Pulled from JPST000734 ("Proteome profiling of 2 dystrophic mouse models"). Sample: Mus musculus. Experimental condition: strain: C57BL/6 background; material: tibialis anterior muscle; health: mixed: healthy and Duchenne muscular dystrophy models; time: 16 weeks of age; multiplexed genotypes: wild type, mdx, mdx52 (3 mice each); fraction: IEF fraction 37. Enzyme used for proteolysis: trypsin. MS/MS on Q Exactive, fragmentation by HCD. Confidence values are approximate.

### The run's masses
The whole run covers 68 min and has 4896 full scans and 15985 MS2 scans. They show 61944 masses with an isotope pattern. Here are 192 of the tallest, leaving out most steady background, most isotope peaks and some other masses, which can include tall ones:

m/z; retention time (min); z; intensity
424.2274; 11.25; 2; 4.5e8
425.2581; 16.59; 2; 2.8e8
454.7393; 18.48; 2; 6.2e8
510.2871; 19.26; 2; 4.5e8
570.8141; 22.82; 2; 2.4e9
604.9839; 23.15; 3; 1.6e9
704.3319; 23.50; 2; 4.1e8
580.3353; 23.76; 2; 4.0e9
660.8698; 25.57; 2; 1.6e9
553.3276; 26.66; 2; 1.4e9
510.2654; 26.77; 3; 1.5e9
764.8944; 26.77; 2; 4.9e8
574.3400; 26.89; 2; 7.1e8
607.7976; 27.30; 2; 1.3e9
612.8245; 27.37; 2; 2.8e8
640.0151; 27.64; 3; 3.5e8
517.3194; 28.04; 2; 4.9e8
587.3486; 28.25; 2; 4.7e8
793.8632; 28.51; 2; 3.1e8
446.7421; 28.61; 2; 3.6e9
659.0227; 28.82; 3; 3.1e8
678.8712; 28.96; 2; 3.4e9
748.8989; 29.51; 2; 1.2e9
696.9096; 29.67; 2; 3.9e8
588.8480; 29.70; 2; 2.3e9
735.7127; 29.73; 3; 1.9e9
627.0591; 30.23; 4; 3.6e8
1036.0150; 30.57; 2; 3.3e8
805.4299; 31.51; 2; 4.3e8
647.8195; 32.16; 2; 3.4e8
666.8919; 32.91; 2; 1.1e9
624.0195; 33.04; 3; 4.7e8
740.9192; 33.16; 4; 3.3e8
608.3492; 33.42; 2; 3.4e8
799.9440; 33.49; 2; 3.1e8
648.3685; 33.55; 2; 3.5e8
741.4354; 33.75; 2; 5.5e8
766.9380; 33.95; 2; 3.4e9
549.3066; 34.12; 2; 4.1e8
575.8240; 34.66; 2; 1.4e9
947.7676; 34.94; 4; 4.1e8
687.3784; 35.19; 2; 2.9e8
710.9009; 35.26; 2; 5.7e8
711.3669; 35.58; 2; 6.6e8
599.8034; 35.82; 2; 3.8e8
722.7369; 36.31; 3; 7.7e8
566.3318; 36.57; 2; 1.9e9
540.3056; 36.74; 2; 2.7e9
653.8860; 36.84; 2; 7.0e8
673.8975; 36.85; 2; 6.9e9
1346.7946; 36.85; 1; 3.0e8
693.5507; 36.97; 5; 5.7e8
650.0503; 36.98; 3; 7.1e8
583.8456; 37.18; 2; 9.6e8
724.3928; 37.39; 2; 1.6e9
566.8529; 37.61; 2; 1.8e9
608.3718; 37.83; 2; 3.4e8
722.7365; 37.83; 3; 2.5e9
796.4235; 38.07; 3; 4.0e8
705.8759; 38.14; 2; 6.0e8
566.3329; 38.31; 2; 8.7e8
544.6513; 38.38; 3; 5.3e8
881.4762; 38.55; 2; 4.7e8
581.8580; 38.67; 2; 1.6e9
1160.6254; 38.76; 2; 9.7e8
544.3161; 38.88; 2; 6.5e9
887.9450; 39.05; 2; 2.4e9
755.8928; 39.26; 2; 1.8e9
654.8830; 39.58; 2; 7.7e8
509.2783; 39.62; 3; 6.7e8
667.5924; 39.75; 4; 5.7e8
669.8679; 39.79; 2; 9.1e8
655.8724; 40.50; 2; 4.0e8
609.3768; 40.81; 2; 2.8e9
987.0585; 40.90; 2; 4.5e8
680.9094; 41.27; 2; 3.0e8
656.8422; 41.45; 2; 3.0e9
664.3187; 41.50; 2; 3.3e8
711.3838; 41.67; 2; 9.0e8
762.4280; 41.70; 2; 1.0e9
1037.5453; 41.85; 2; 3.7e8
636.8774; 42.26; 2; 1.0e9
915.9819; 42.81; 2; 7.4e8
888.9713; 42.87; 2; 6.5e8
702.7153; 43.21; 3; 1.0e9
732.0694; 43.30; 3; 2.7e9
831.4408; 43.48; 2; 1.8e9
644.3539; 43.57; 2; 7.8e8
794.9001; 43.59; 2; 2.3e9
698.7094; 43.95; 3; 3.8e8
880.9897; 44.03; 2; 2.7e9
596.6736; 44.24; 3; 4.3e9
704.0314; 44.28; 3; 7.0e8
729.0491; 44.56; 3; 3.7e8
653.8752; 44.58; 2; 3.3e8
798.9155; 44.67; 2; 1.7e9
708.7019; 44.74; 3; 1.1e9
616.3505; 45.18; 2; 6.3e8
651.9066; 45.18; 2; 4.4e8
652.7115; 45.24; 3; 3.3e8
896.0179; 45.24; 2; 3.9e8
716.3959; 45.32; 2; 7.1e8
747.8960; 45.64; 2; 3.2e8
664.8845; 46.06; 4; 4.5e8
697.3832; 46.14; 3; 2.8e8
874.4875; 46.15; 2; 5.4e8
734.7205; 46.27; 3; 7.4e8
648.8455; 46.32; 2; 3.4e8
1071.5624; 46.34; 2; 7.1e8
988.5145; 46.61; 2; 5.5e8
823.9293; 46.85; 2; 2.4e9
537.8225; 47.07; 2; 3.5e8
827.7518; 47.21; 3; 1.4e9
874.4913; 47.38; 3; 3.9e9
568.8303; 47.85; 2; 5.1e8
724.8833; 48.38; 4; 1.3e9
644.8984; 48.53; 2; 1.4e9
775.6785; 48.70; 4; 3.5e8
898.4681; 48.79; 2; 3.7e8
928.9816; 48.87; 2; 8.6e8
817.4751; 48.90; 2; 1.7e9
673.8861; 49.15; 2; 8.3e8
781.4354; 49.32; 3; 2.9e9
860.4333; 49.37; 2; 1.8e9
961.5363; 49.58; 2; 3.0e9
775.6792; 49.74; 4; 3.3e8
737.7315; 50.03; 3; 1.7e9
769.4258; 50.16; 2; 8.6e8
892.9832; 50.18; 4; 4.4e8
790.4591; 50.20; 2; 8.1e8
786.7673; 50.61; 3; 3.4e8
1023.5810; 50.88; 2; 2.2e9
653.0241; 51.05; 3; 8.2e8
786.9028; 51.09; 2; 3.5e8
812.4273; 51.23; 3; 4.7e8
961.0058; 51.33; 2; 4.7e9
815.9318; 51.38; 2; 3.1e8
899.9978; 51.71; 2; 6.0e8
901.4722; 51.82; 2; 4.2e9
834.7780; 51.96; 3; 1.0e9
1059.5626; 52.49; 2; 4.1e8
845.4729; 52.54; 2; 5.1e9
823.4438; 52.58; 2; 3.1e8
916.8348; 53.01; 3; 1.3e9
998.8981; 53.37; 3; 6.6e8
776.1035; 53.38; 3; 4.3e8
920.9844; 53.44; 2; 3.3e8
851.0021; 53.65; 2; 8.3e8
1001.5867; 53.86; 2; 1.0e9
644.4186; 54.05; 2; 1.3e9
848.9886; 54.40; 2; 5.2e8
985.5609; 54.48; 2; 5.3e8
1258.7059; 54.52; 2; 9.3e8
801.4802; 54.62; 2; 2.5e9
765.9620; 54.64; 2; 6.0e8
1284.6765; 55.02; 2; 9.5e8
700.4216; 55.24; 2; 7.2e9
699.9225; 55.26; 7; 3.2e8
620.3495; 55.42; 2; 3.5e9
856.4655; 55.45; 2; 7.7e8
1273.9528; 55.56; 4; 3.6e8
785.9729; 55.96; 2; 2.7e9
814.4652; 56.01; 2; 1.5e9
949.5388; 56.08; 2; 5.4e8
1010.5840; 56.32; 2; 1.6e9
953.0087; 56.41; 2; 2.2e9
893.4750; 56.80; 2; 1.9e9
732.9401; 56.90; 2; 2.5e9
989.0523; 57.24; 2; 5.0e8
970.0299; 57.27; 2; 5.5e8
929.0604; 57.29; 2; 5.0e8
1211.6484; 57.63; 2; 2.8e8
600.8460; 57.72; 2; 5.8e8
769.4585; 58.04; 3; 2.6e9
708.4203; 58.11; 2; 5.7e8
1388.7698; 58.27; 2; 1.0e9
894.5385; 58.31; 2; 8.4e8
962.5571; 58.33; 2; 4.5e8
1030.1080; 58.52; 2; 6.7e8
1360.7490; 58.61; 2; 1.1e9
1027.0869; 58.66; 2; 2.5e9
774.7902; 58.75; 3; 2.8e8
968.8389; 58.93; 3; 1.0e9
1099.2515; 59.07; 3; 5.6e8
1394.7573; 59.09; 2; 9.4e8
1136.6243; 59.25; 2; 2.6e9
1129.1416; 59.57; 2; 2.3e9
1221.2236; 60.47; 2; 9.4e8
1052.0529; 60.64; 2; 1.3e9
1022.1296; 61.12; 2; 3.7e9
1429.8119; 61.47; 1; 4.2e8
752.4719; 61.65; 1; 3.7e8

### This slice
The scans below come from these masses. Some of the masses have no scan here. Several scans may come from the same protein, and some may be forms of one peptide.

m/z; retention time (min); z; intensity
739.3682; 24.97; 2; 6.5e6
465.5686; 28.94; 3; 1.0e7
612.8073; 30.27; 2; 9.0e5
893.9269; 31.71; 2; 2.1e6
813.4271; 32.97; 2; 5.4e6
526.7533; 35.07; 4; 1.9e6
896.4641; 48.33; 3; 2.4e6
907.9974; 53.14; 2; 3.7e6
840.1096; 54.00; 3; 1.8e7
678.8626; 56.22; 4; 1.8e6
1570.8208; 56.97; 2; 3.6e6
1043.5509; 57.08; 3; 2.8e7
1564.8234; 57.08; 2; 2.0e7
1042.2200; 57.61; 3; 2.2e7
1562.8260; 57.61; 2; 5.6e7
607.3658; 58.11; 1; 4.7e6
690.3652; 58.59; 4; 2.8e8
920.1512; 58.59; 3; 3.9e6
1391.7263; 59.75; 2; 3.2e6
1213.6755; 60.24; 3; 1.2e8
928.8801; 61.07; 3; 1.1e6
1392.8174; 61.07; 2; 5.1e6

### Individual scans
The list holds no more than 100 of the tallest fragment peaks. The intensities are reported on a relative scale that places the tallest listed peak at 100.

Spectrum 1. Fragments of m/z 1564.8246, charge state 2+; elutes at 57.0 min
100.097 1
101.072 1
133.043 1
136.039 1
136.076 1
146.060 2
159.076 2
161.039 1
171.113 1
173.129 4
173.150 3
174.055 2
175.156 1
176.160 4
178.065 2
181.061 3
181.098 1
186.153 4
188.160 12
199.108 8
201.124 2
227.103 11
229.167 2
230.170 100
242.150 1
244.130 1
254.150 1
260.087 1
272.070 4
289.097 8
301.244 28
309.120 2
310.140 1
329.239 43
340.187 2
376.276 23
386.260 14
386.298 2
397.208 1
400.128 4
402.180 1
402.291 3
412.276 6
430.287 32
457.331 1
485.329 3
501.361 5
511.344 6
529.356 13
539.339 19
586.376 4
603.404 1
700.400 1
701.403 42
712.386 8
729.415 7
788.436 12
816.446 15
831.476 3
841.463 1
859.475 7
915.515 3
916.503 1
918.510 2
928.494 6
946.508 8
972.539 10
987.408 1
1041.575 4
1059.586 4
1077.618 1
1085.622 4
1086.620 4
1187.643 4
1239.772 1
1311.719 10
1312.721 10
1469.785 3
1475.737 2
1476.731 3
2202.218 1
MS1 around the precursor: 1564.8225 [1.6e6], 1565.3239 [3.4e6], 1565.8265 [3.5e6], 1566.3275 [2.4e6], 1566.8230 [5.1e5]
Annotated peaks: 376.276 is y1+ +K(tmt) | 539.339 is y2+ +Y | 729.415 is y3+ +W(kyn) | 816.446 is y4+ +S | 915.515 is y5+ +V | 972.539 is y6+ +G | 1085.622 is y7+ +I | 1311.719 is y9+ +PE | 1469.785 is y11+ +GT | 329.239 is b1+ +(tmt)-V | 430.287 is b2+ +T | 529.356 is b3+ +V | 586.376 is b4+ +G | 701.403 is b5+ +D | 788.436 is b6+ +S | 859.475 is b7+ +A | 946.508 is b8+ +S | 1059.586 is b9+ +L | 1187.643 is b10+ +Q | 1475.737 is b12+ +C(cam)Q | 712.386 is y3-NH3+ | 412.276 is b2-H2O+ | 511.344 is b3-H2O+ | 841.463 is b7-H2O+ | 928.494 is b8-H2O+ | 1041.575 is b9-H2O+ | 301.244 is a1+ | 402.291 is a2+ | 501.361 is a3+ | 831.476 is a7+ | 918.510 is a8+ | 159.076 is internal-SA | 171.113 is internal-IG | 173.129 is internal-TV-CO | 181.098 is internal-TP-H2O | 199.108 is internal-TP | 201.124 is internal-TV | 227.103 is internal-PE | 242.150 is internal-LQ | 244.130 is internal-GVS | 260.087 is internal-GDS | 289.097 is internal-QC(cam) | 340.187 is internal-PEI | 397.208 is internal-PEIG | 402.180 is internal-LQC(cam) | 101.072 is imm(Q) | 133.043 is imm(C(cam)) | 136.076 is imm(Y) | 230.170 is whole tag | 1086.620 is y7+ iso1 | 1312.721 is y9+ iso1
Peptide call: (tmt)-VTVGDSASLQC(cam)QLAGTPEIGVSW(kyn)YK(tmt)
Confidence: 90%

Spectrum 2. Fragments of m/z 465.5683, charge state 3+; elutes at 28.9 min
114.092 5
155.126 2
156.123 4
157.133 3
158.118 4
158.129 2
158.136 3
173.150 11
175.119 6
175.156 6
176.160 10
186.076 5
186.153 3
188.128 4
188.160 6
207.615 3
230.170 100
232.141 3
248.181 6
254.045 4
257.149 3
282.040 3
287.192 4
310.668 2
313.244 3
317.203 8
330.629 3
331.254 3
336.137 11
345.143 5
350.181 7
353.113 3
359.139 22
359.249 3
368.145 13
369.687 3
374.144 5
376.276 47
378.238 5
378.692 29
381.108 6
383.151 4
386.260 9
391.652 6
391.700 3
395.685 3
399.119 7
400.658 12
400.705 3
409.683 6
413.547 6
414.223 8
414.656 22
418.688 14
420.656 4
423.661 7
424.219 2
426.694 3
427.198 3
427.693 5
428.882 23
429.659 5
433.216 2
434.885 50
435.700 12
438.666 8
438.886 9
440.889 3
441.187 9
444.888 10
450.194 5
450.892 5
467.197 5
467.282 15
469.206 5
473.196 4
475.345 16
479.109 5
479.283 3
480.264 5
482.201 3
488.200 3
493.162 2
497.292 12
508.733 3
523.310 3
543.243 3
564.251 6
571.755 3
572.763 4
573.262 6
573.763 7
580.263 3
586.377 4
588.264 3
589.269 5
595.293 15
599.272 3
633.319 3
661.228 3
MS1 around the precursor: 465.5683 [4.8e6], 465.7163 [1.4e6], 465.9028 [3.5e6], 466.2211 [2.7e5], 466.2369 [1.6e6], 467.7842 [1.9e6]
Annotated peaks: 376.276 is y1+ +K(tmt) | 475.345 is y2+ +V | 350.181 is y4++ +GE(ca) | 400.705 is y5++ +T | 317.203 is b1+ +(tmt)-S | 480.264 is b2+ +Y | 595.293 is b3+ +D | 359.249 is y1-NH3+ | 391.700 is y5-H2O++ | 230.170 is whole tag
Peptide call: (tmt)-SYDTGEVK(tmt) + a calcium ion in place of two protons (+37.947 Da) (site open)
Confidence: 40%
Alternatives: something unlisted (60%)

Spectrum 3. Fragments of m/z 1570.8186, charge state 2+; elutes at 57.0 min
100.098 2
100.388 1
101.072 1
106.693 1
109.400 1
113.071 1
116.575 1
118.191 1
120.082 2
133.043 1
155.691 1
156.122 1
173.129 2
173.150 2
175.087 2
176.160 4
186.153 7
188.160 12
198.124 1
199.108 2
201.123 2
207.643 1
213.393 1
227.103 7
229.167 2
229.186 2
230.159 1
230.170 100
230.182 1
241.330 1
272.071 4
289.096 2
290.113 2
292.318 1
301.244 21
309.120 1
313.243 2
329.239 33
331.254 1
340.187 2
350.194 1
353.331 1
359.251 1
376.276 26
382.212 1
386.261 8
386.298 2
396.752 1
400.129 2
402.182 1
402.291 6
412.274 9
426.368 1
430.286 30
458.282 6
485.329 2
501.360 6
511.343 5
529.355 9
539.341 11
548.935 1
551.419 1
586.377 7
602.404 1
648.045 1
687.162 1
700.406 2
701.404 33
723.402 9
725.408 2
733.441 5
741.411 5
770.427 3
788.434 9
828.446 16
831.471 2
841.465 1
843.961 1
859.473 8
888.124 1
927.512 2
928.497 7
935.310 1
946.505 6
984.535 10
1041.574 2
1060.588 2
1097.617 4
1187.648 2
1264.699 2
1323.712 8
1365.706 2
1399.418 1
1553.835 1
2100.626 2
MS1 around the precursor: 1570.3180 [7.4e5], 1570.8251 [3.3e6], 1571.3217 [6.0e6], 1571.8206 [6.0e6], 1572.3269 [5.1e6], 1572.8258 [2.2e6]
Relative to scan 1, the neutral mass is about 11.99 Da heavier. Shared peaks include that scan's b4+, b5+, b6+, b7+, b8+, b10+, y1+ and y2+. Moved by the same mass: scan 1's y3+ to 741.411, y4+ to 828.446, y5+ to 927.512, y6+ to 984.535, y7+ to 1097.617.
Annotated peaks: 376.276 is y1+ +K(tmt) | 539.341 is y2+ +Y | 741.411 is y3+ +W(ox) | 828.446 is y4+ +S | 927.512 is y5+ +V | 984.535 is y6+ +G | 1097.617 is y7+ +I | 1323.712 is y9+ +PE | 329.239 is b1+ +(tmt)-V | 430.286 is b2+ +T | 529.355 is b3+ +V | 586.377 is b4+ +G | 701.404 is b5+ +D | 788.434 is b6+ +S | 859.473 is b7+ +A | 946.505 is b8+ +S | 1187.648 is b10+ +LQ | 359.251 is y1-NH3+ | 723.402 is y3-H2O+ | 412.274 is b2-H2O+ | 511.343 is b3-H2O+ | 770.427 is b6-H2O+ | 841.465 is b7-H2O+ | 928.497 is b8-H2O+ | 1041.574 is b9-H2O+ | 301.244 is a1+ | 402.291 is a2+ | 501.360 is a3+ | 173.129 is internal-TV-CO | 199.108 is internal-TP | 201.123 is internal-TV | 227.103 is internal-PE | 289.096 is internal-QC(cam) | 290.113 is internal-SW(ox) | 340.187 is internal-PEI | 402.182 is internal-LQC(cam) | 101.072 is imm(Q) | 133.043 is imm(C(cam)) | 230.170 is whole tag
Peptide call: (tmt)-VTVGDSASLQC(cam)QLAGTPEIGVSW(ox)YK(tmt)
Confidence: 75%
Alternatives: something unlisted (25%)

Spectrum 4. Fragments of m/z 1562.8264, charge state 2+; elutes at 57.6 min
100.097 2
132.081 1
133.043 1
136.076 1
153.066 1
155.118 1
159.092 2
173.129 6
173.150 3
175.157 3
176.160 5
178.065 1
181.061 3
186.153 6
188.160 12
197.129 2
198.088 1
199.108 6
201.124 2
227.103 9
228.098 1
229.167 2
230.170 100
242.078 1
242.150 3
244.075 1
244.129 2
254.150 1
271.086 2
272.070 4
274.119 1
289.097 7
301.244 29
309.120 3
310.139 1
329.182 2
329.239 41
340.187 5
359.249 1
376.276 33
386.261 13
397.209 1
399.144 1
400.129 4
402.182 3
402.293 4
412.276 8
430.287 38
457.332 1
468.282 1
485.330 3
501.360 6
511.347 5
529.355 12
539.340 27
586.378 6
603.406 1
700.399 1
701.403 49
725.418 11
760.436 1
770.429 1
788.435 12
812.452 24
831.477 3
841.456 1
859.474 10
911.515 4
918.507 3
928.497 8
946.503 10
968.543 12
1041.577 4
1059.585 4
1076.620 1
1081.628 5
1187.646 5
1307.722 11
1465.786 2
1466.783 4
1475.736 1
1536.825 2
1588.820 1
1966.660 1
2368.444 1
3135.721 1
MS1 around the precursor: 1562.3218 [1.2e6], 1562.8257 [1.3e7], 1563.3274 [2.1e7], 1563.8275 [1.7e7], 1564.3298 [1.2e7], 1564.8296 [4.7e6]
Compared with scan 1, the neutral mass is about 4.00 Da lighter. Recurring here: that scan's b6+, b7+, b8+, b9+, b10+, b12+, y1+ and y2+. Shifted by that mass: that scan's y3+ to 725.418, y4+ to 812.452, y5+ to 911.515, y6+ to 968.543, y7+ to 1081.628.
Annotated peaks: 376.276 is y1+ +K(tmt) | 539.340 is y2+ +Y | 725.418 is y3+ +W | 812.452 is y4+ +S | 911.515 is y5+ +V | 968.543 is y6+ +G | 1081.628 is y7+ +I | 1307.722 is y9+ +PE | 1465.786 is y11+ +GT | 1536.825 is y12+ +A | 329.239 is b1+ +(tmt)-V | 430.287 is b2+ +T | 529.355 is b3+ +V | 586.378 is b4+ +G | 701.403 is b5+ +D | 788.435 is b6+ +S | 859.474 is b7+ +A | 946.503 is b8+ +S | 1059.585 is b9+ +L | 1187.646 is b10+ +Q | 1475.736 is b12+ +C(cam)Q | 1588.820 is b13+ +L | 359.249 is y1-NH3+ | 412.276 is b2-H2O+ | 511.347 is b3-H2O+ | 770.429 is b6-H2O+ | 841.456 is b7-H2O+ | 928.497 is b8-H2O+ | 1041.577 is b9-H2O+ | 301.244 is a1+ | 402.293 is a2+ | 501.360 is a3+ | 760.436 is a6+ | 831.477 is a7+ | 918.507 is a8+ | 173.129 is internal-TV-CO | 199.108 is internal-TP | 201.124 is internal-TV | 227.103 is internal-PE | 242.150 is internal-LQ | 244.129 is internal-GVS | 274.119 is internal-SW | 289.097 is internal-QC(cam) | 329.182 is internal-SLQ | 340.187 is internal-PEI | 397.209 is internal-PEIG | 402.182 is internal-LQC(cam) | 133.043 is imm(C(cam)) | 136.076 is imm(Y) | 159.092 is imm(W) | 230.170 is whole tag
Peptide call: (tmt)-VTVGDSASLQC(cam)QLAGTPEIGVSWYK(tmt)
Confidence: 99%

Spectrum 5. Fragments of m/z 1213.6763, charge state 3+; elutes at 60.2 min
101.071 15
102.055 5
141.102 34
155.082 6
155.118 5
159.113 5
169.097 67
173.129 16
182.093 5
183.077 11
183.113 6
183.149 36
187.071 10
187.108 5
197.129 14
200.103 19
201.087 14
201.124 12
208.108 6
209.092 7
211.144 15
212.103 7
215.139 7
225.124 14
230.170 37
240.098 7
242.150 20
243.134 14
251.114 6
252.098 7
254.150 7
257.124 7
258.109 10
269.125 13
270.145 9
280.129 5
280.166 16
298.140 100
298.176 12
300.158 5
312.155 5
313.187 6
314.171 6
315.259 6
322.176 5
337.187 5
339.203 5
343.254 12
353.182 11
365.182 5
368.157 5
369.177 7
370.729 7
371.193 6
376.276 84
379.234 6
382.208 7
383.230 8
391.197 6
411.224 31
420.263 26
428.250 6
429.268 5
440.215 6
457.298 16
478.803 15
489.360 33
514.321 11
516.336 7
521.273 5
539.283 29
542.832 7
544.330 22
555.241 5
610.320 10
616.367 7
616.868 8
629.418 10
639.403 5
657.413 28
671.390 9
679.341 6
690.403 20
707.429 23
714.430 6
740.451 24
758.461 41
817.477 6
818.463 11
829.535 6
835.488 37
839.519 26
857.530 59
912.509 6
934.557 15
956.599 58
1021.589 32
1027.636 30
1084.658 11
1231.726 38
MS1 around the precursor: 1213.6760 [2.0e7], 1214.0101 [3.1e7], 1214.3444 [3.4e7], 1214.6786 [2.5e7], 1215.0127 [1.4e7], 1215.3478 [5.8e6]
Annotated peaks: 376.276 is y1+ +K(tmt) | 489.360 is y2+ +L | 707.429 is y3+ +W(diox) | 835.488 is y4+ +Q | 934.557 is y5+ +V | 1021.589 is y6+ +S | 1231.726 is y8+ +PI | 616.367 is y8++ | 343.254 is b1+ +(tmt)-L | 457.298 is b2+ +N | 544.330 is b3+ +S | 657.413 is b4+ +L | 758.461 is b5+ +T | 857.530 is b6+ +V | 956.599 is b7+ +V | 1027.636 is b8+ +A | 1084.658 is b9+ +G | 690.403 is y3-NH3+ | 817.477 is y4-H2O+ | 818.463 is y4-NH3+ | 671.390 is y9-H2O++ | 639.403 is b4-H2O+ | 740.451 is b5-H2O+ | 839.519 is b6-H2O+ | 315.259 is a1+ | 516.336 is a3+ | 629.418 is a4+ | 829.535 is a6+ | 141.102 is internal-PA-CO | 159.113 is internal-SV-CO | 169.097 is internal-PA | 173.129 is internal-SL-CO | 183.077 is internal-AE-H2O | 183.113 is internal-SL-H2O | 183.149 is internal-PI-CO | 187.071 is internal-GE | 187.108 is internal-SV | 197.129 is internal-LT-H2O | 200.103 is internal-QA | 201.087 is internal-AE | 201.124 is internal-SL | 211.144 is internal-PI | 215.139 is internal-LT | 225.124 is internal-EL-H2O | 240.098 is internal-AGE-H2O | 242.150 is internal-LQ | 243.134 is internal-EL | 257.124 is internal-GAQ | 258.109 is internal-AGE | 280.129 is internal-EPA-H2O | 280.166 is internal-PIS-H2O | 298.140 is internal-EPA | 298.176 is internal-PIS | 300.158 is internal-IEG | 313.187 is internal-LQA | 314.171 is internal-AEL | 339.203 is internal-QPI | 353.182 is internal-ELQ-H2O | 371.193 is internal-ELQ | 411.224 is internal-PAEL | 428.250 is internal-ISVQ | 539.283 is internal-PAELQ | 610.320 is internal-PAELQA | 101.071 is imm(Q) | 102.055 is imm(E) | 230.170 is whole tag | 616.868 is y8++ iso1
Peptide call: (tmt)-LNSLTVVAGEPAELQASIEGAQPISVQW(diox)LK(tmt)
Confidence: 90%

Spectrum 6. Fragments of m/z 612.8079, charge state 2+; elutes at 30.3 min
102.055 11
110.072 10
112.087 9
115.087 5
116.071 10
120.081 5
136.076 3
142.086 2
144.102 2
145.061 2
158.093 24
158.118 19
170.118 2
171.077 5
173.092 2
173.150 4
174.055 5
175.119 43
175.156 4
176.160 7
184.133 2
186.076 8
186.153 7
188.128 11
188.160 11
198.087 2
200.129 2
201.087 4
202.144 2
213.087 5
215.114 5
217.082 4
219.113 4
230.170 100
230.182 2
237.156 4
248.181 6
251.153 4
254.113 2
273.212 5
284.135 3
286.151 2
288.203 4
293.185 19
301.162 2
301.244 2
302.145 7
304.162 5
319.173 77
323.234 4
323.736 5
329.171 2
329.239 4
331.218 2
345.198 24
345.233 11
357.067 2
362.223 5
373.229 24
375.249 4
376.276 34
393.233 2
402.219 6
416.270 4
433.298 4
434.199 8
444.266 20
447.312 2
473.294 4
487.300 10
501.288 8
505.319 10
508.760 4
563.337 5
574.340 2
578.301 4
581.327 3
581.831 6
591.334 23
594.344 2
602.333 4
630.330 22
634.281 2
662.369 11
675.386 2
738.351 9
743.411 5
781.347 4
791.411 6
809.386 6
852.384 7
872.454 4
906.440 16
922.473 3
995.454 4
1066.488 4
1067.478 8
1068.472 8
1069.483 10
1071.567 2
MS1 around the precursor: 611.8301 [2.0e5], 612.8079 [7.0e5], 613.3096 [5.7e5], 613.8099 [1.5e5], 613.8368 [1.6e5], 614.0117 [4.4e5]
Annotated peaks: 175.119 is y1+ +R | 319.173 is y3+ +SG | 434.199 is y4+ +D | 634.281 is y6+ +AE | 781.347 is y7+ +F | 852.384 is y8+ +A | 373.229 is b1+ +(tmt)-E(me) | 444.266 is b2+ +A | 591.334 is b3+ +F | 662.369 is b4+ +A | 791.411 is b5+ +E | 906.440 is b6+ +D | 158.093 is y1-NH3+ | 215.114 is y2-NH3+ | 301.162 is y3-H2O+ | 302.145 is y3-NH3+ | 345.233 is a1+ | 416.270 is a2+ | 563.337 is a3+ | 102.055 is imm(E) | 112.087 is imm(R-NH3) | 120.081 is imm(F) | 230.170 is whole tag
Peptide call: (tmt)-E(me)AFAEDSGR
Confidence: 90%

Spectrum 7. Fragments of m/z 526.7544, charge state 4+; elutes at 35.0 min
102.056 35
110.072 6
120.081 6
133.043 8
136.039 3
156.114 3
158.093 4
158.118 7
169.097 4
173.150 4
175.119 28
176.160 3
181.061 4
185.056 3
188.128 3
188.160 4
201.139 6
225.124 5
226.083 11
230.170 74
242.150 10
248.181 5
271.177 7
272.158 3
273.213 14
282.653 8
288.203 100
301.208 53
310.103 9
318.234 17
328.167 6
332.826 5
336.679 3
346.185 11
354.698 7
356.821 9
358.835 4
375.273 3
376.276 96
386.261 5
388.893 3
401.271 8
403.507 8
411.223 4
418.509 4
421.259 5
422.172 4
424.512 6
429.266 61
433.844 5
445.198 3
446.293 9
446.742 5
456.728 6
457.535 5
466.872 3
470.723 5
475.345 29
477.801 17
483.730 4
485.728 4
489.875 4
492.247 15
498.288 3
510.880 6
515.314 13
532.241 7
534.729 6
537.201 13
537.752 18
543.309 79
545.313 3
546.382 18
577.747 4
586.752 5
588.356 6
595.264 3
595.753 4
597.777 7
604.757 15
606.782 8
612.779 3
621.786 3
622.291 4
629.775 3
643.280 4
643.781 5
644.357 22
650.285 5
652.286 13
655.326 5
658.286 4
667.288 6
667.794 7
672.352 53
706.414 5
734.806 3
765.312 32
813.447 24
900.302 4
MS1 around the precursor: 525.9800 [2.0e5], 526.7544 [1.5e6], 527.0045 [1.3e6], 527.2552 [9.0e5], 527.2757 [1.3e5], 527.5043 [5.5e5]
Annotated peaks: 376.276 is y1+ +K(tmt) | 475.345 is y2+ +V | 546.382 is y3+ +A | 706.414 is y4+ +C(cam) | 595.264 is y8++ | 667.288 is y10++ +GS | 301.208 is b1+ +(tmt)-A | 429.266 is b2+ +Q | 543.309 is b3+ +N | 672.352 is b4+ +E | 586.752 is y8-NH3++ | 629.775 is y9-H2O++ | 658.286 is y10-H2O++ | 655.326 is b4-NH3+ | 273.213 is a1+ | 401.271 is a2+ | 515.314 is a3+ | 644.357 is a4+ | 102.056 is imm(E) | 133.043 is imm(C(cam)) | 230.170 is whole tag | 667.794 is y10++ iso1
Peptide call: (tmt)-AQNEVGSDAC(cam)VC(cam)AVK(tmt) with a calcium ion in place of two protons (+37.947 Da) (unlocalised)
Confidence: 90%

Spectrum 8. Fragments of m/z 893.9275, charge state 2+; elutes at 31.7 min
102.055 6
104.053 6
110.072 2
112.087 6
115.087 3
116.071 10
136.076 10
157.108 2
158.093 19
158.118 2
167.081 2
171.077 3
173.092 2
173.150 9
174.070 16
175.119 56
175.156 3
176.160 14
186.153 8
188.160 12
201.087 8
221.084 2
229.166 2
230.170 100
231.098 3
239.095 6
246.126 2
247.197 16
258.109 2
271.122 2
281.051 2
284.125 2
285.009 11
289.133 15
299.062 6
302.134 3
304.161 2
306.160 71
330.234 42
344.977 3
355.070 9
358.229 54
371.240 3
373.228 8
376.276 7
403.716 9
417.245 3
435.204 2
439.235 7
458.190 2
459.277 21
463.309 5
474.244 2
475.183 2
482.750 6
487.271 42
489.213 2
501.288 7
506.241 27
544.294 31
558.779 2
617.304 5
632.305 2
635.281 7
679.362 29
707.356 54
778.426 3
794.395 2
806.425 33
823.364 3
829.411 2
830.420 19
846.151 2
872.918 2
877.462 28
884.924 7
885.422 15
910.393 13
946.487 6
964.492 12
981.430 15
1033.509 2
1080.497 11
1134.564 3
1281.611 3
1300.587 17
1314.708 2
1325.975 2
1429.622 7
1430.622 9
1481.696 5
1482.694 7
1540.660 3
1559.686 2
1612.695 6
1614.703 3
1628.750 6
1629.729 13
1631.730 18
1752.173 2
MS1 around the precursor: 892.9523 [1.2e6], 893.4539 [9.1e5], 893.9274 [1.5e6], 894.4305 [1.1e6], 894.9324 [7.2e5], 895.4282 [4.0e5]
Annotated peaks: 175.119 is y1+ +R | 306.160 is y2+ +M | 435.204 is y3+ +E | 506.241 is y4+ +A | 635.281 is y5+ +E | 823.364 is y7+ +ST | 910.393 is y8+ +S | 981.430 is y9+ +A | 1080.497 is y10+ +V | 1300.587 is y12+ +GY | 1429.622 is y13+ +E | 358.229 is b1+ +(tmt)-Q | 487.271 is b2+ +E | 544.294 is b3+ +G | 707.356 is b4+ +Y | 806.425 is b5+ +V | 877.462 is b6+ +A | 964.492 is b7+ +S | 1281.611 is b10+ +STE | 1481.696 is b12+ +AE | 157.108 is y1-H2O+ | 158.093 is y1-NH3+ | 289.133 is y2-NH3+ | 489.213 is y4-NH3+ | 946.487 is b7-H2O+ | 1033.509 is b8-H2O+ | 1134.564 is b9-H2O+ | 330.234 is a1+ | 459.277 is a2+ | 679.362 is a4+ | 778.426 is a5+ | 884.924 is prec-H2O++ | 885.422 is prec-NH3++ | 173.092 is internal-EA-CO | 201.087 is internal-EA | 231.098 is internal-TE | 284.125 is internal-TEA-H2O | 302.134 is internal-TEA | 102.055 is imm(E) | 104.053 is imm(M) | 112.087 is imm(R-NH3) | 136.076 is imm(Y) | 230.170 is whole tag | 1430.622 is y13+ iso1 | 1482.694 is b12+ iso1
Peptide call: (tmt)-QEGYVASSTEAEMR
Confidence: 99%

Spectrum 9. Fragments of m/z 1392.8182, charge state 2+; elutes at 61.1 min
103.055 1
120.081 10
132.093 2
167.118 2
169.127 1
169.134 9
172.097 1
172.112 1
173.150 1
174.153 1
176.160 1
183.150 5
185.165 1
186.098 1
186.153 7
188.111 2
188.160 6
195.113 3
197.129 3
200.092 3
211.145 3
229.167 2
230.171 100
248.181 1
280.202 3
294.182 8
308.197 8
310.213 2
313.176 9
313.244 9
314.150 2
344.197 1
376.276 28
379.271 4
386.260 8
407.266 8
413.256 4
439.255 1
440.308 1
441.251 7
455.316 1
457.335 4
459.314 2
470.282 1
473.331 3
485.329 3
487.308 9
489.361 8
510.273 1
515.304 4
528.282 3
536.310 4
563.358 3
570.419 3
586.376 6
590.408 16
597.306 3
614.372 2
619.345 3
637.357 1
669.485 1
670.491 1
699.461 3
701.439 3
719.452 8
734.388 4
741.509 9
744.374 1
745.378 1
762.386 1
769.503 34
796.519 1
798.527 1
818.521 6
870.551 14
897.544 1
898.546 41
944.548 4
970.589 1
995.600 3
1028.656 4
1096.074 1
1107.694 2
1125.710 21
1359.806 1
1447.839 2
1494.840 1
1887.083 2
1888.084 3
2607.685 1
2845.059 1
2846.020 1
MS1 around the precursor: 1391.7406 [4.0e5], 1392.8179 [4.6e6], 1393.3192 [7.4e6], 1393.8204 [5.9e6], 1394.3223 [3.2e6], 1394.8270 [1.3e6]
Annotated peaks: 376.276 is y1+ +K(tmt) | 489.361 is y2+ +L | 590.408 is y3+ +T | 719.452 is y4+ +E | 818.521 is y5+ +V | 1028.656 is y7+ +PI | 1125.710 is y8+ +P | 1359.806 is y10+ +SF | 1887.083 is y15+ | 769.503 is b4+ | 898.546 is b5+ +E | 995.600 is b6+ +P | 701.439 is y4-H2O+ | 1107.694 is y8-H2O+ | 1494.840 is b11-H2O+ | 741.509 is a4+ | 870.551 is a5+ | 294.182 is internal-PPV | 308.197 is internal-PPI | 310.213 is internal-PIV | 344.197 is internal-PVF | 407.266 is internal-PPIV | 439.255 is internal-PIVE | 441.251 is internal-PPVF | 528.282 is internal-PPVFS | 536.310 is internal-PPIVE | 637.357 is internal-PPIVET | 120.081 is imm(F) | 230.171 is whole tag | 1888.084 is y15+ iso1
Peptide call: (tmt)-VIVK(succ)EPPVFSSFPPIVETLK(tmt)
Confidence: 90%

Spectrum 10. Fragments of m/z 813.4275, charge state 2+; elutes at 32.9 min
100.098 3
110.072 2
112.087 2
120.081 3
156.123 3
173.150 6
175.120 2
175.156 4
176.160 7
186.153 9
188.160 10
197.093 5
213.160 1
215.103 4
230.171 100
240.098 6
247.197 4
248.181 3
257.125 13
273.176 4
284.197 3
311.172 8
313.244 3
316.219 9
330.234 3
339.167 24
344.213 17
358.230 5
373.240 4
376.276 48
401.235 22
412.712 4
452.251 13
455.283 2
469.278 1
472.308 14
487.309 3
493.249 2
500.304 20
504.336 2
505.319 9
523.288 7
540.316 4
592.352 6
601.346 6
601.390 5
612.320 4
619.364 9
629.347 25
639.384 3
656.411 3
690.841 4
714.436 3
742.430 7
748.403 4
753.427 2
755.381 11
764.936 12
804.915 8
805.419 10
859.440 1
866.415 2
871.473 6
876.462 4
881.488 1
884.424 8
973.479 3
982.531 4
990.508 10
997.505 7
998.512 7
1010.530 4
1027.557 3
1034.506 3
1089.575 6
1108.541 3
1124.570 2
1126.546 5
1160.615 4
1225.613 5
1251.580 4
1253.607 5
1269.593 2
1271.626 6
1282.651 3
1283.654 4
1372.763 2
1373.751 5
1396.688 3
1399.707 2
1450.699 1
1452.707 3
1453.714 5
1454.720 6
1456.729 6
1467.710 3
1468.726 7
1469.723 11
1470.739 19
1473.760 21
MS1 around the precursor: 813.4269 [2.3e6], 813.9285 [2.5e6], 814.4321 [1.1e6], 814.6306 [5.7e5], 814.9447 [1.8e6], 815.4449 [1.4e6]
Annotated peaks: 376.276 is y1+ +K(tmt) | 505.319 is y2+ +E | 592.352 is y3+ +S | 755.381 is y4+ +M(diox) | 884.424 is y5+ +E | 997.505 is y6+ +I | 1126.546 is y7+ +E | 1225.613 is y8+ +V | 1282.651 is y9+ +G | 344.213 is b1+ +(tmt)-N | 401.235 is b2+ +G | 500.304 is b3+ +V | 629.347 is b4+ +E | 742.430 is b5+ +I | 871.473 is b6+ +E | 1034.506 is b7+ +M(diox) | 487.309 is y2-H2O+ | 866.415 is y5-H2O+ | 1108.541 is y7-H2O+ | 612.320 is b4-NH3+ | 316.219 is a1+ | 373.240 is a2+ | 472.308 is a3+ | 714.436 is a5+ | 804.915 is prec-NH3++ | 230.171 is whole tag | 805.419 is prec-NH3++ iso1 | 998.512 is y6+ iso1 | 1283.654 is y9+ iso1
Peptide call: (tmt)-NGVEIEM(diox)SEK(tmt)
Confidence: 90%

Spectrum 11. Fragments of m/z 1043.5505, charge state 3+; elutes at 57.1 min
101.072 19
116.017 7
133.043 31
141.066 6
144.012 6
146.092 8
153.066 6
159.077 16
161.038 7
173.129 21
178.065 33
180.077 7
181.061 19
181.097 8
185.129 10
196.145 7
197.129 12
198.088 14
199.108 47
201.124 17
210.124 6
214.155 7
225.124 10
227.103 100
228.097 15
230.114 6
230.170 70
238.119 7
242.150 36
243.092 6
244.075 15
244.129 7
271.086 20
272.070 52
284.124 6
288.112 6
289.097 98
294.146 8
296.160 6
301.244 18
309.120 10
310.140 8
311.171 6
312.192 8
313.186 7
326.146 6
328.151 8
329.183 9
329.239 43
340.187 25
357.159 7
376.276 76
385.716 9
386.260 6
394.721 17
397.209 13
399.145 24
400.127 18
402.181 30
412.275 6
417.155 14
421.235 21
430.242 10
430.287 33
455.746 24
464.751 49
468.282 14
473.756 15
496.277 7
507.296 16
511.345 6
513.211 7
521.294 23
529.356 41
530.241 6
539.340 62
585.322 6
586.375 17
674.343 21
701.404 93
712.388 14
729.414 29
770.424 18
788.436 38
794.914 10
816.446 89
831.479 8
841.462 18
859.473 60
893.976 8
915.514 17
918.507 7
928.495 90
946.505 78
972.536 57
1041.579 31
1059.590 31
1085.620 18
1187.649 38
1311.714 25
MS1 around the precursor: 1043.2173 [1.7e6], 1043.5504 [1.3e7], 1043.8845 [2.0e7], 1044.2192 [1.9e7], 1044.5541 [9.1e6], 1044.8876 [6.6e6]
The same neutral mass as scan 1, at another charge and at about the same time. Shared peaks include that scan's y1+, y2+, y3+, y4+, y5+, y6+, y7+ and y9+.
Annotated peaks: 376.276 is y1+ +K(tmt) | 539.340 is y2+ +Y | 729.414 is y3+ +W(kyn) | 816.446 is y4+ +S | 915.514 is y5+ +V | 972.536 is y6+ +G | 1085.620 is y7+ +I | 1311.714 is y9+ +PE | 329.239 is b1+ +(tmt)-V | 430.287 is b2+ +T | 529.356 is b3+ +V | 586.375 is b4+ +G | 701.404 is b5+ +D | 788.436 is b6+ +S | 859.473 is b7+ +A | 946.505 is b8+ +S | 1059.590 is b9+ +L | 1187.649 is b10+ +Q | 712.388 is y3-NH3+ | 412.275 is b2-H2O+ | 511.345 is b3-H2O+ | 770.424 is b6-H2O+ | 841.462 is b7-H2O+ | 928.495 is b8-H2O+ | 1041.579 is b9-H2O+ | 301.244 is a1+ | 831.479 is a7+ | 918.507 is a8+ | 141.066 is internal-SA-H2O | 159.077 is internal-SA | 173.129 is internal-TV-CO | 181.097 is internal-TP-H2O | 185.129 is internal-LA | 199.108 is internal-TP | 201.124 is internal-TV | 214.155 is internal-LQ-CO | 227.103 is internal-PE | 230.114 is internal-AGT | 242.150 is internal-LQ | 244.129 is internal-GVS | 289.097 is internal-QC(cam) | 310.140 is internal-TPE-H2O | 311.171 is internal-SLQ-H2O | 313.186 is internal-QLA | 328.151 is internal-TPE | 329.183 is internal-SLQ | 340.187 is internal-PEI | 397.209 is internal-PEIG | 402.181 is internal-LQC(cam) | 417.155 is internal-QC(cam)Q | 496.277 is internal-PEIGV | 530.241 is internal-LQC(cam)Q | 101.072 is imm(Q) | 133.043 is imm(C(cam)) | 230.170 is whole tag
Peptide call: (tmt)-VTVGDSASLQC(cam)QLAGTPEIGVSW(kyn)YK(tmt)
Confidence: 90%

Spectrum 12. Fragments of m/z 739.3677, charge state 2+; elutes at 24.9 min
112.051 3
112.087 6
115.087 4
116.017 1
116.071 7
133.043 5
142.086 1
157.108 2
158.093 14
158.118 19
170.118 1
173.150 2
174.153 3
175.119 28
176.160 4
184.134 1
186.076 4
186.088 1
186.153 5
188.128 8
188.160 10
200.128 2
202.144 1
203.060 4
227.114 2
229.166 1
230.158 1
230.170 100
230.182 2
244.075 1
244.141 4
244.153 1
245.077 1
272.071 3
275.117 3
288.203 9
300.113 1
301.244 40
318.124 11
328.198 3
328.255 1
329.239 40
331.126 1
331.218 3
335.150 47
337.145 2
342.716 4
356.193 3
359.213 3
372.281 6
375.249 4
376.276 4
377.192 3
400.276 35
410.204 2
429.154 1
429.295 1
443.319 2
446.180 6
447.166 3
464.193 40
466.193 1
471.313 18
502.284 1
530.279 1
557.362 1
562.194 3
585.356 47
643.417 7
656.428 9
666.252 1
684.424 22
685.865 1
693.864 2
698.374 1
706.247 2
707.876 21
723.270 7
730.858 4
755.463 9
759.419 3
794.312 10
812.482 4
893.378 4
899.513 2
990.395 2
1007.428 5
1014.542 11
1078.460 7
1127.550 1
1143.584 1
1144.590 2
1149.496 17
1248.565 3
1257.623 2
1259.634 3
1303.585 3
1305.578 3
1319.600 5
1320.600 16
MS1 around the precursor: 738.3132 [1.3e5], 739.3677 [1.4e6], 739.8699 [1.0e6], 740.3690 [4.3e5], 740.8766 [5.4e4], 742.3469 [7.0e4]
Annotated peaks: 175.119 is y1+ +R | 335.150 is y2+ +C(cam) | 464.193 is y3+ +E | 666.252 is y5+ +SD | 723.270 is y6+ +G | 794.312 is y7+ +A | 893.378 is y8+ +V | 1007.428 is y9+ +N | 1078.460 is y10+ +A | 1149.496 is y11+ +A | 329.239 is b1+ +(tmt)-V | 400.276 is b2+ +A | 471.313 is b3+ +A | 585.356 is b4+ +N | 684.424 is b5+ +V | 755.463 is b6+ +A | 812.482 is b7+ +G | 899.513 is b8+ +S | 1014.542 is b9+ +D | 1143.584 is b10+ +E | 157.108 is y1-H2O+ | 158.093 is y1-NH3+ | 318.124 is y2-NH3+ | 446.180 is y3-H2O+ | 447.166 is y3-NH3+ | 562.194 is y4-NH3+ | 706.247 is y6-NH3+ | 990.395 is y9-NH3+ | 301.244 is a1+ | 372.281 is a2+ | 443.319 is a3+ | 557.362 is a4+ | 656.428 is a5+ | 730.858 is prec-NH3++ | 186.088 is internal-AN | 245.077 is internal-DE | 331.126 is internal-AGSD | 356.193 is internal-AANV | 112.087 is imm(R-NH3) | 133.043 is imm(C(cam)) | 230.170 is whole tag | 1144.590 is b10+ iso1
Peptide call: (tmt)-VAANVAGSDEC(cam)R
Confidence: 99%

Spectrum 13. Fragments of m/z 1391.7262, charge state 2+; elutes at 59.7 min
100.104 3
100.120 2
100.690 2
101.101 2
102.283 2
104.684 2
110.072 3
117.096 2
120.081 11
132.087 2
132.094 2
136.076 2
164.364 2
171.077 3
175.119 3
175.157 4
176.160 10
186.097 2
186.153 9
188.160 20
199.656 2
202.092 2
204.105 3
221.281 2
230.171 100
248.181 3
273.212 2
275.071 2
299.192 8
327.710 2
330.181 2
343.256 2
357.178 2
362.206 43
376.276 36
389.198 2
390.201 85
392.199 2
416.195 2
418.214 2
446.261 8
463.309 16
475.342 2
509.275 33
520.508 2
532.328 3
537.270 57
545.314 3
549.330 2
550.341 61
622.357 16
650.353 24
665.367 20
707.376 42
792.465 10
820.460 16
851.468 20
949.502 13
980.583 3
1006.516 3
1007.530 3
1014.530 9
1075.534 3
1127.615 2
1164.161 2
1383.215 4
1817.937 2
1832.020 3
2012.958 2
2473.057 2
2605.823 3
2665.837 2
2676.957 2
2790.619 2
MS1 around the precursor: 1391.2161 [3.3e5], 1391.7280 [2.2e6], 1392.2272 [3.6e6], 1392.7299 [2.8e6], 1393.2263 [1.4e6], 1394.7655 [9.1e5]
Annotated peaks: 376.276 is y1+ +K(tmt) | 463.309 is y2+ +S | 550.341 is y3+ +S | 665.367 is y4+ +D | 851.468 is y6+ +SV | 1014.530 is y7+ +Y | 1127.615 is y8+ +L | 390.201 is b1+ +(tmt)-C(cam) | 537.270 is b2+ +F | 650.353 is b3+ +I | 707.376 is b4+ +G | 820.460 is b5+ +L | 949.502 is b6+ +E | 1006.516 is b7+ +G | 532.328 is y3-H2O+ | 362.206 is a1+ | 509.275 is a2+ | 622.357 is a3+ | 792.465 is a5+ | 1383.215 is prec-NH3++ | 357.178 is internal-GLEG | 120.081 is imm(F) | 136.076 is imm(Y) | 230.171 is whole tag
Peptide call: (tmt)-C(cam)FIGLEGSTSFLNLYSVDSSK(tmt)
Confidence: 99%

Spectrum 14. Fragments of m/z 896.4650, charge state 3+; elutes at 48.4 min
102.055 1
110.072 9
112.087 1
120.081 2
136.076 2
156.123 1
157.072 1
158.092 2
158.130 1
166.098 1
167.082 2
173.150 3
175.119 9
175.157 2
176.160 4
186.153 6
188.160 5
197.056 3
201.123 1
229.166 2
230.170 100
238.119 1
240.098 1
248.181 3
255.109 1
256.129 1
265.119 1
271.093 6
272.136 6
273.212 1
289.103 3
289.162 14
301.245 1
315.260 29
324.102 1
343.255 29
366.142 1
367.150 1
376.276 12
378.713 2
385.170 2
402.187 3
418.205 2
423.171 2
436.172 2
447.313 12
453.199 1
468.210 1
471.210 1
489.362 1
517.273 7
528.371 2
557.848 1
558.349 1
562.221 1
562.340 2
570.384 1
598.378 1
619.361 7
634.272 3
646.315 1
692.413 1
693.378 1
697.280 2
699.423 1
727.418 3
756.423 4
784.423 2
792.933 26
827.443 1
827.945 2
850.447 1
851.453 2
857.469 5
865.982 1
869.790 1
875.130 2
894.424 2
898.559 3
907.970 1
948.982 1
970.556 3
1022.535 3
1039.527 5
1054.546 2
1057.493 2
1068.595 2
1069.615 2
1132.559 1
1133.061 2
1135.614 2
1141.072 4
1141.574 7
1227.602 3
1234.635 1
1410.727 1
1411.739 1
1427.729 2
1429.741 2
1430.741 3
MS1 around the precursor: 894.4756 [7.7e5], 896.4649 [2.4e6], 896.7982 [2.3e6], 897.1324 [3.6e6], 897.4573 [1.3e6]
Annotated peaks: 175.119 is y1+ +R | 289.162 is y2+ +N | 418.205 is y3+ +E | 517.273 is y4+ +V | 646.315 is y5+ +E | 894.424 is y7+ +TF | 1057.493 is y8+ +Y | 1227.602 is y10+ +GL | 792.933 is y11++ +K(tmt) | 850.447 is y12++ +D | 343.255 is b1+ +(tmt)-I | 598.378 is b4+ +PSA | 727.418 is b5+ +E | 158.092 is y1-NH3+ | 272.136 is y2-NH3+ | 784.423 is y11-NH3++ | 1039.527 is b8-CH4SO+ | 315.260 is a1+ | 570.384 is a4+ | 699.423 is a5+ | 875.130 is prec-CH4SO+++ | 238.119 is internal-PSA-H2O | 256.129 is internal-PSA | 385.170 is internal-PSAE | 528.371 is internal-K(tmt)GL | 102.055 is imm(E) | 112.087 is imm(R-NH3) | 120.081 is imm(F) | 136.076 is imm(Y) | 230.170 is whole tag
Peptide call: (tmt)-IPSAEM(ox)NDK(tmt)GLYTFEVENR
Confidence: 99%

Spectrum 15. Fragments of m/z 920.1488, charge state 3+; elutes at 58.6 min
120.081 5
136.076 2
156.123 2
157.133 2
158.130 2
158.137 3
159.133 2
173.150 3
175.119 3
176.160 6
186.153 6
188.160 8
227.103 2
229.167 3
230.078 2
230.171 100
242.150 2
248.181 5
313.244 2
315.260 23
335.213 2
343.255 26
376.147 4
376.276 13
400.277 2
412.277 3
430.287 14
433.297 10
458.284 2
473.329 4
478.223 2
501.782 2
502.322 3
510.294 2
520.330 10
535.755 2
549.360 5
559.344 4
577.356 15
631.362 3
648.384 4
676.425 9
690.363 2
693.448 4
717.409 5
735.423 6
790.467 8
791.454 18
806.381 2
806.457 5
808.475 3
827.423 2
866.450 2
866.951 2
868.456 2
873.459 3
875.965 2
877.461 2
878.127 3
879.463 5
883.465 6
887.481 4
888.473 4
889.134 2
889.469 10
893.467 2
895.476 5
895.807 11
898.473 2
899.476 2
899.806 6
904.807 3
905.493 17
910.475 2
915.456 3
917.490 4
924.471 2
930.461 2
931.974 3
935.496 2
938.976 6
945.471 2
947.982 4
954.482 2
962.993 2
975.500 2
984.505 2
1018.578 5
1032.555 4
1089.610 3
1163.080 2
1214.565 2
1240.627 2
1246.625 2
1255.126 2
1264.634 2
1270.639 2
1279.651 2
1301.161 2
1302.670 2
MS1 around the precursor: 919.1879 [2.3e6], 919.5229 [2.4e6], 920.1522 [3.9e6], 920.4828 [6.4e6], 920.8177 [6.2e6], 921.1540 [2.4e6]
Annotated peaks: 376.276 is y1+ +K(tmt) | 433.297 is y2+ +G | 520.330 is y3+ +S | 648.384 is y4+ +Q | 735.423 is y5+ +S | 806.457 is y6+ +A | 535.755 is y8++ +PE(ca) | 1214.565 is y10+ +GS | 984.505 is y17++ | 343.255 is b1+ +(tmt)-I | 430.287 is b2+ +S | 577.356 is b3+ +F | 676.425 is b4+ +V | 791.454 is b5+ +D | 905.493 is b6+ +N | 1018.578 is b7+ +I | 1089.610 is b8+ +A | 502.322 is y3-H2O+ | 631.362 is y4-NH3+ | 717.409 is y5-H2O+ | 478.223 is y7-H2O++ | 975.500 is y17-H2O++ | 412.277 is b2-H2O+ | 559.344 is b3-H2O+ | 887.481 is b6-H2O+ | 888.473 is b6-NH3+ | 315.260 is a1+ | 549.360 is a3+ | 230.078 is internal-DN | 242.150 is internal-LQ | 120.081 is imm(F) | 230.171 is whole tag
Peptide call: (tmt)-ISFVDNIATLQLGSPEASQSGK(tmt) + a calcium ion in place of two protons (+37.947 Da) (site open)
Confidence: 90%

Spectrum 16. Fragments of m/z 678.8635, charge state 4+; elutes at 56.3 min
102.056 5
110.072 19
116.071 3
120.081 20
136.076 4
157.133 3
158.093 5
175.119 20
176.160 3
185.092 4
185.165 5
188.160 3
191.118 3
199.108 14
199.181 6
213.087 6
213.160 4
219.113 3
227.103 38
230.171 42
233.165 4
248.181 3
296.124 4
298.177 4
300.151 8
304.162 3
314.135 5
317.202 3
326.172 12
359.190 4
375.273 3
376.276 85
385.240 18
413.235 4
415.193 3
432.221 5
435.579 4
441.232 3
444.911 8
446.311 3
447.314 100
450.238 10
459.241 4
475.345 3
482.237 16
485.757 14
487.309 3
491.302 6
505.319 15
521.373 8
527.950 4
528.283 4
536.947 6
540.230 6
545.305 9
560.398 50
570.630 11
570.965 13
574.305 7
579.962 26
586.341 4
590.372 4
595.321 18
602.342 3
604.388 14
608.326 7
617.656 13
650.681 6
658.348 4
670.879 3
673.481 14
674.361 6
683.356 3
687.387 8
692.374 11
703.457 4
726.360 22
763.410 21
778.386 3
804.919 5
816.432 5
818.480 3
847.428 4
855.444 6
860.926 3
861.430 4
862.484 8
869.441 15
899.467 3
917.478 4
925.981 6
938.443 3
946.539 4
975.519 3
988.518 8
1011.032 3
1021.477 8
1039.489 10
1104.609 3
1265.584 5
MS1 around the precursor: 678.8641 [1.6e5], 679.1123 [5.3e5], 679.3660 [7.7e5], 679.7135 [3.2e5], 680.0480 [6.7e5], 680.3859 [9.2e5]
Annotated peaks: 175.119 is y1+ +R | 304.162 is y2+ +Q(deam) | 432.221 is y3+ +Q | 545.305 is y4+ +I | 692.374 is y5+ +F | 763.410 is y6+ +A | 862.484 is y7+ +V | 1104.609 is y9+ +EL | 317.202 is b1+ +(tmt)-S | 602.342 is b3+ +ER | 359.190 is b4++ +D | 444.911 is b7+++ +EK(tmt)E | 804.919 is b9++ +FE | 536.947 is b9+++ | 869.441 is b10++ +E | 579.962 is b10+++ | 925.981 is b11++ +L | 617.656 is b11+++ | 975.519 is b12++ +V | 650.681 is b12+++ | 1011.032 is b13++ +A | 674.361 is b13+++ | 158.093 is y1-NH3+ | 415.193 is y3-NH3+ | 528.283 is y4-NH3+ | 608.326 is y10-H2O++ | 658.348 is b7-NH3++ | 860.926 is b10-NH3++ | 102.056 is imm(E) | 120.081 is imm(F) | 230.171 is whole tag | 861.430 is b10-NH3++ iso1
Peptide call: (tmt)-SERDEK(tmt)EFEELVAFIQQ(deam)R
Confidence: 95%

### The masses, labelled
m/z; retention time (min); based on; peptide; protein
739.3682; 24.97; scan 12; (tmt)-VAANVAGSDEC(cam)R; Ttn
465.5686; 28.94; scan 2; (tmt)-SYDTGEVK(tmt), carrying a calcium ion in place of two protons (+37.947 Da) at an undetermined site (only a guess); Ttn, if the peptide is right
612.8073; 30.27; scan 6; (tmt)-E(me)AFAEDSGR; Ttn
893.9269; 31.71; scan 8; (tmt)-QEGYVASSTEAEMR; Ttn
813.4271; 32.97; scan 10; (tmt)-NGVEIEM(diox)SEK(tmt); Ttn
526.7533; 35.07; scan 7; (tmt)-AQNEVGSDAC(cam)VC(cam)AVK(tmt) with a calcium ion in place of two protons (+37.947 Da); the site is not settled; Ttn
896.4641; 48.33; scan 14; (tmt)-IPSAEM(ox)NDK(tmt)GLYTFEVENR; Ttn
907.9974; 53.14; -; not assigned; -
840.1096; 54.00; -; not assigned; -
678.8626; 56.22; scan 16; (tmt)-SERDEK(tmt)EFEELVAFIQQ(deam)R; Ttn
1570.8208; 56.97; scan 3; (tmt)-VTVGDSASLQC(cam)QLAGTPEIGVSW(ox)YK(tmt) (uncertain); Ttn, if the peptide is right
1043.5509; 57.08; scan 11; (tmt)-VTVGDSASLQC(cam)QLAGTPEIGVSW(kyn)YK(tmt); Ttn
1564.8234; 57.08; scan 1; (tmt)-VTVGDSASLQC(cam)QLAGTPEIGVSW(kyn)YK(tmt); Ttn
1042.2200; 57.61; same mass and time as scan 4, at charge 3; (tmt)-VTVGDSASLQC(cam)QLAGTPEIGVSWYK(tmt); Ttn
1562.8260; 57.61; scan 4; (tmt)-VTVGDSASLQC(cam)QLAGTPEIGVSWYK(tmt); Ttn
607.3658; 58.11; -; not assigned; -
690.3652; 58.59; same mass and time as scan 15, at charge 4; (tmt)-ISFVDNIATLQLGSPEASQSGK(tmt) with a calcium ion in place of two protons (+37.947 Da); the site is not settled; Ttn
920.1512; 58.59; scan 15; (tmt)-ISFVDNIATLQLGSPEASQSGK(tmt), carrying a calcium ion in place of two protons (+37.947 Da) at an undetermined site; Ttn
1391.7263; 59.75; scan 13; (tmt)-C(cam)FIGLEGSTSFLNLYSVDSSK(tmt); Ttn
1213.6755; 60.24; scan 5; (tmt)-LNSLTVVAGEPAELQASIEGAQPISVQW(diox)LK(tmt); Ttn
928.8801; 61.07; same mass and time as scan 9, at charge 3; (tmt)-VIVK(succ)EPPVFSSFPPIVETLK(tmt); Ttn
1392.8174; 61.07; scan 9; (tmt)-VIVK(succ)EPPVFSSFPPIVETLK(tmt); Ttn

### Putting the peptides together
- Scans 1, 4, 5, 6, 7, 8, 9, 10, 11, 12, 13, 14, 15 and 16: 12 peptides of Titin (Ttn, A2ASS6). These scans cover residues 346-359, 1007-1015, 2923-2932, 6264-6284, 6399-6418, 6479-6493, 6504-6533, 6761-6772, 7488-7509, 7592-7610, 8860-8884 and 9520-9537 of its 35213 residues. Scans 2 and 3 may belong here too.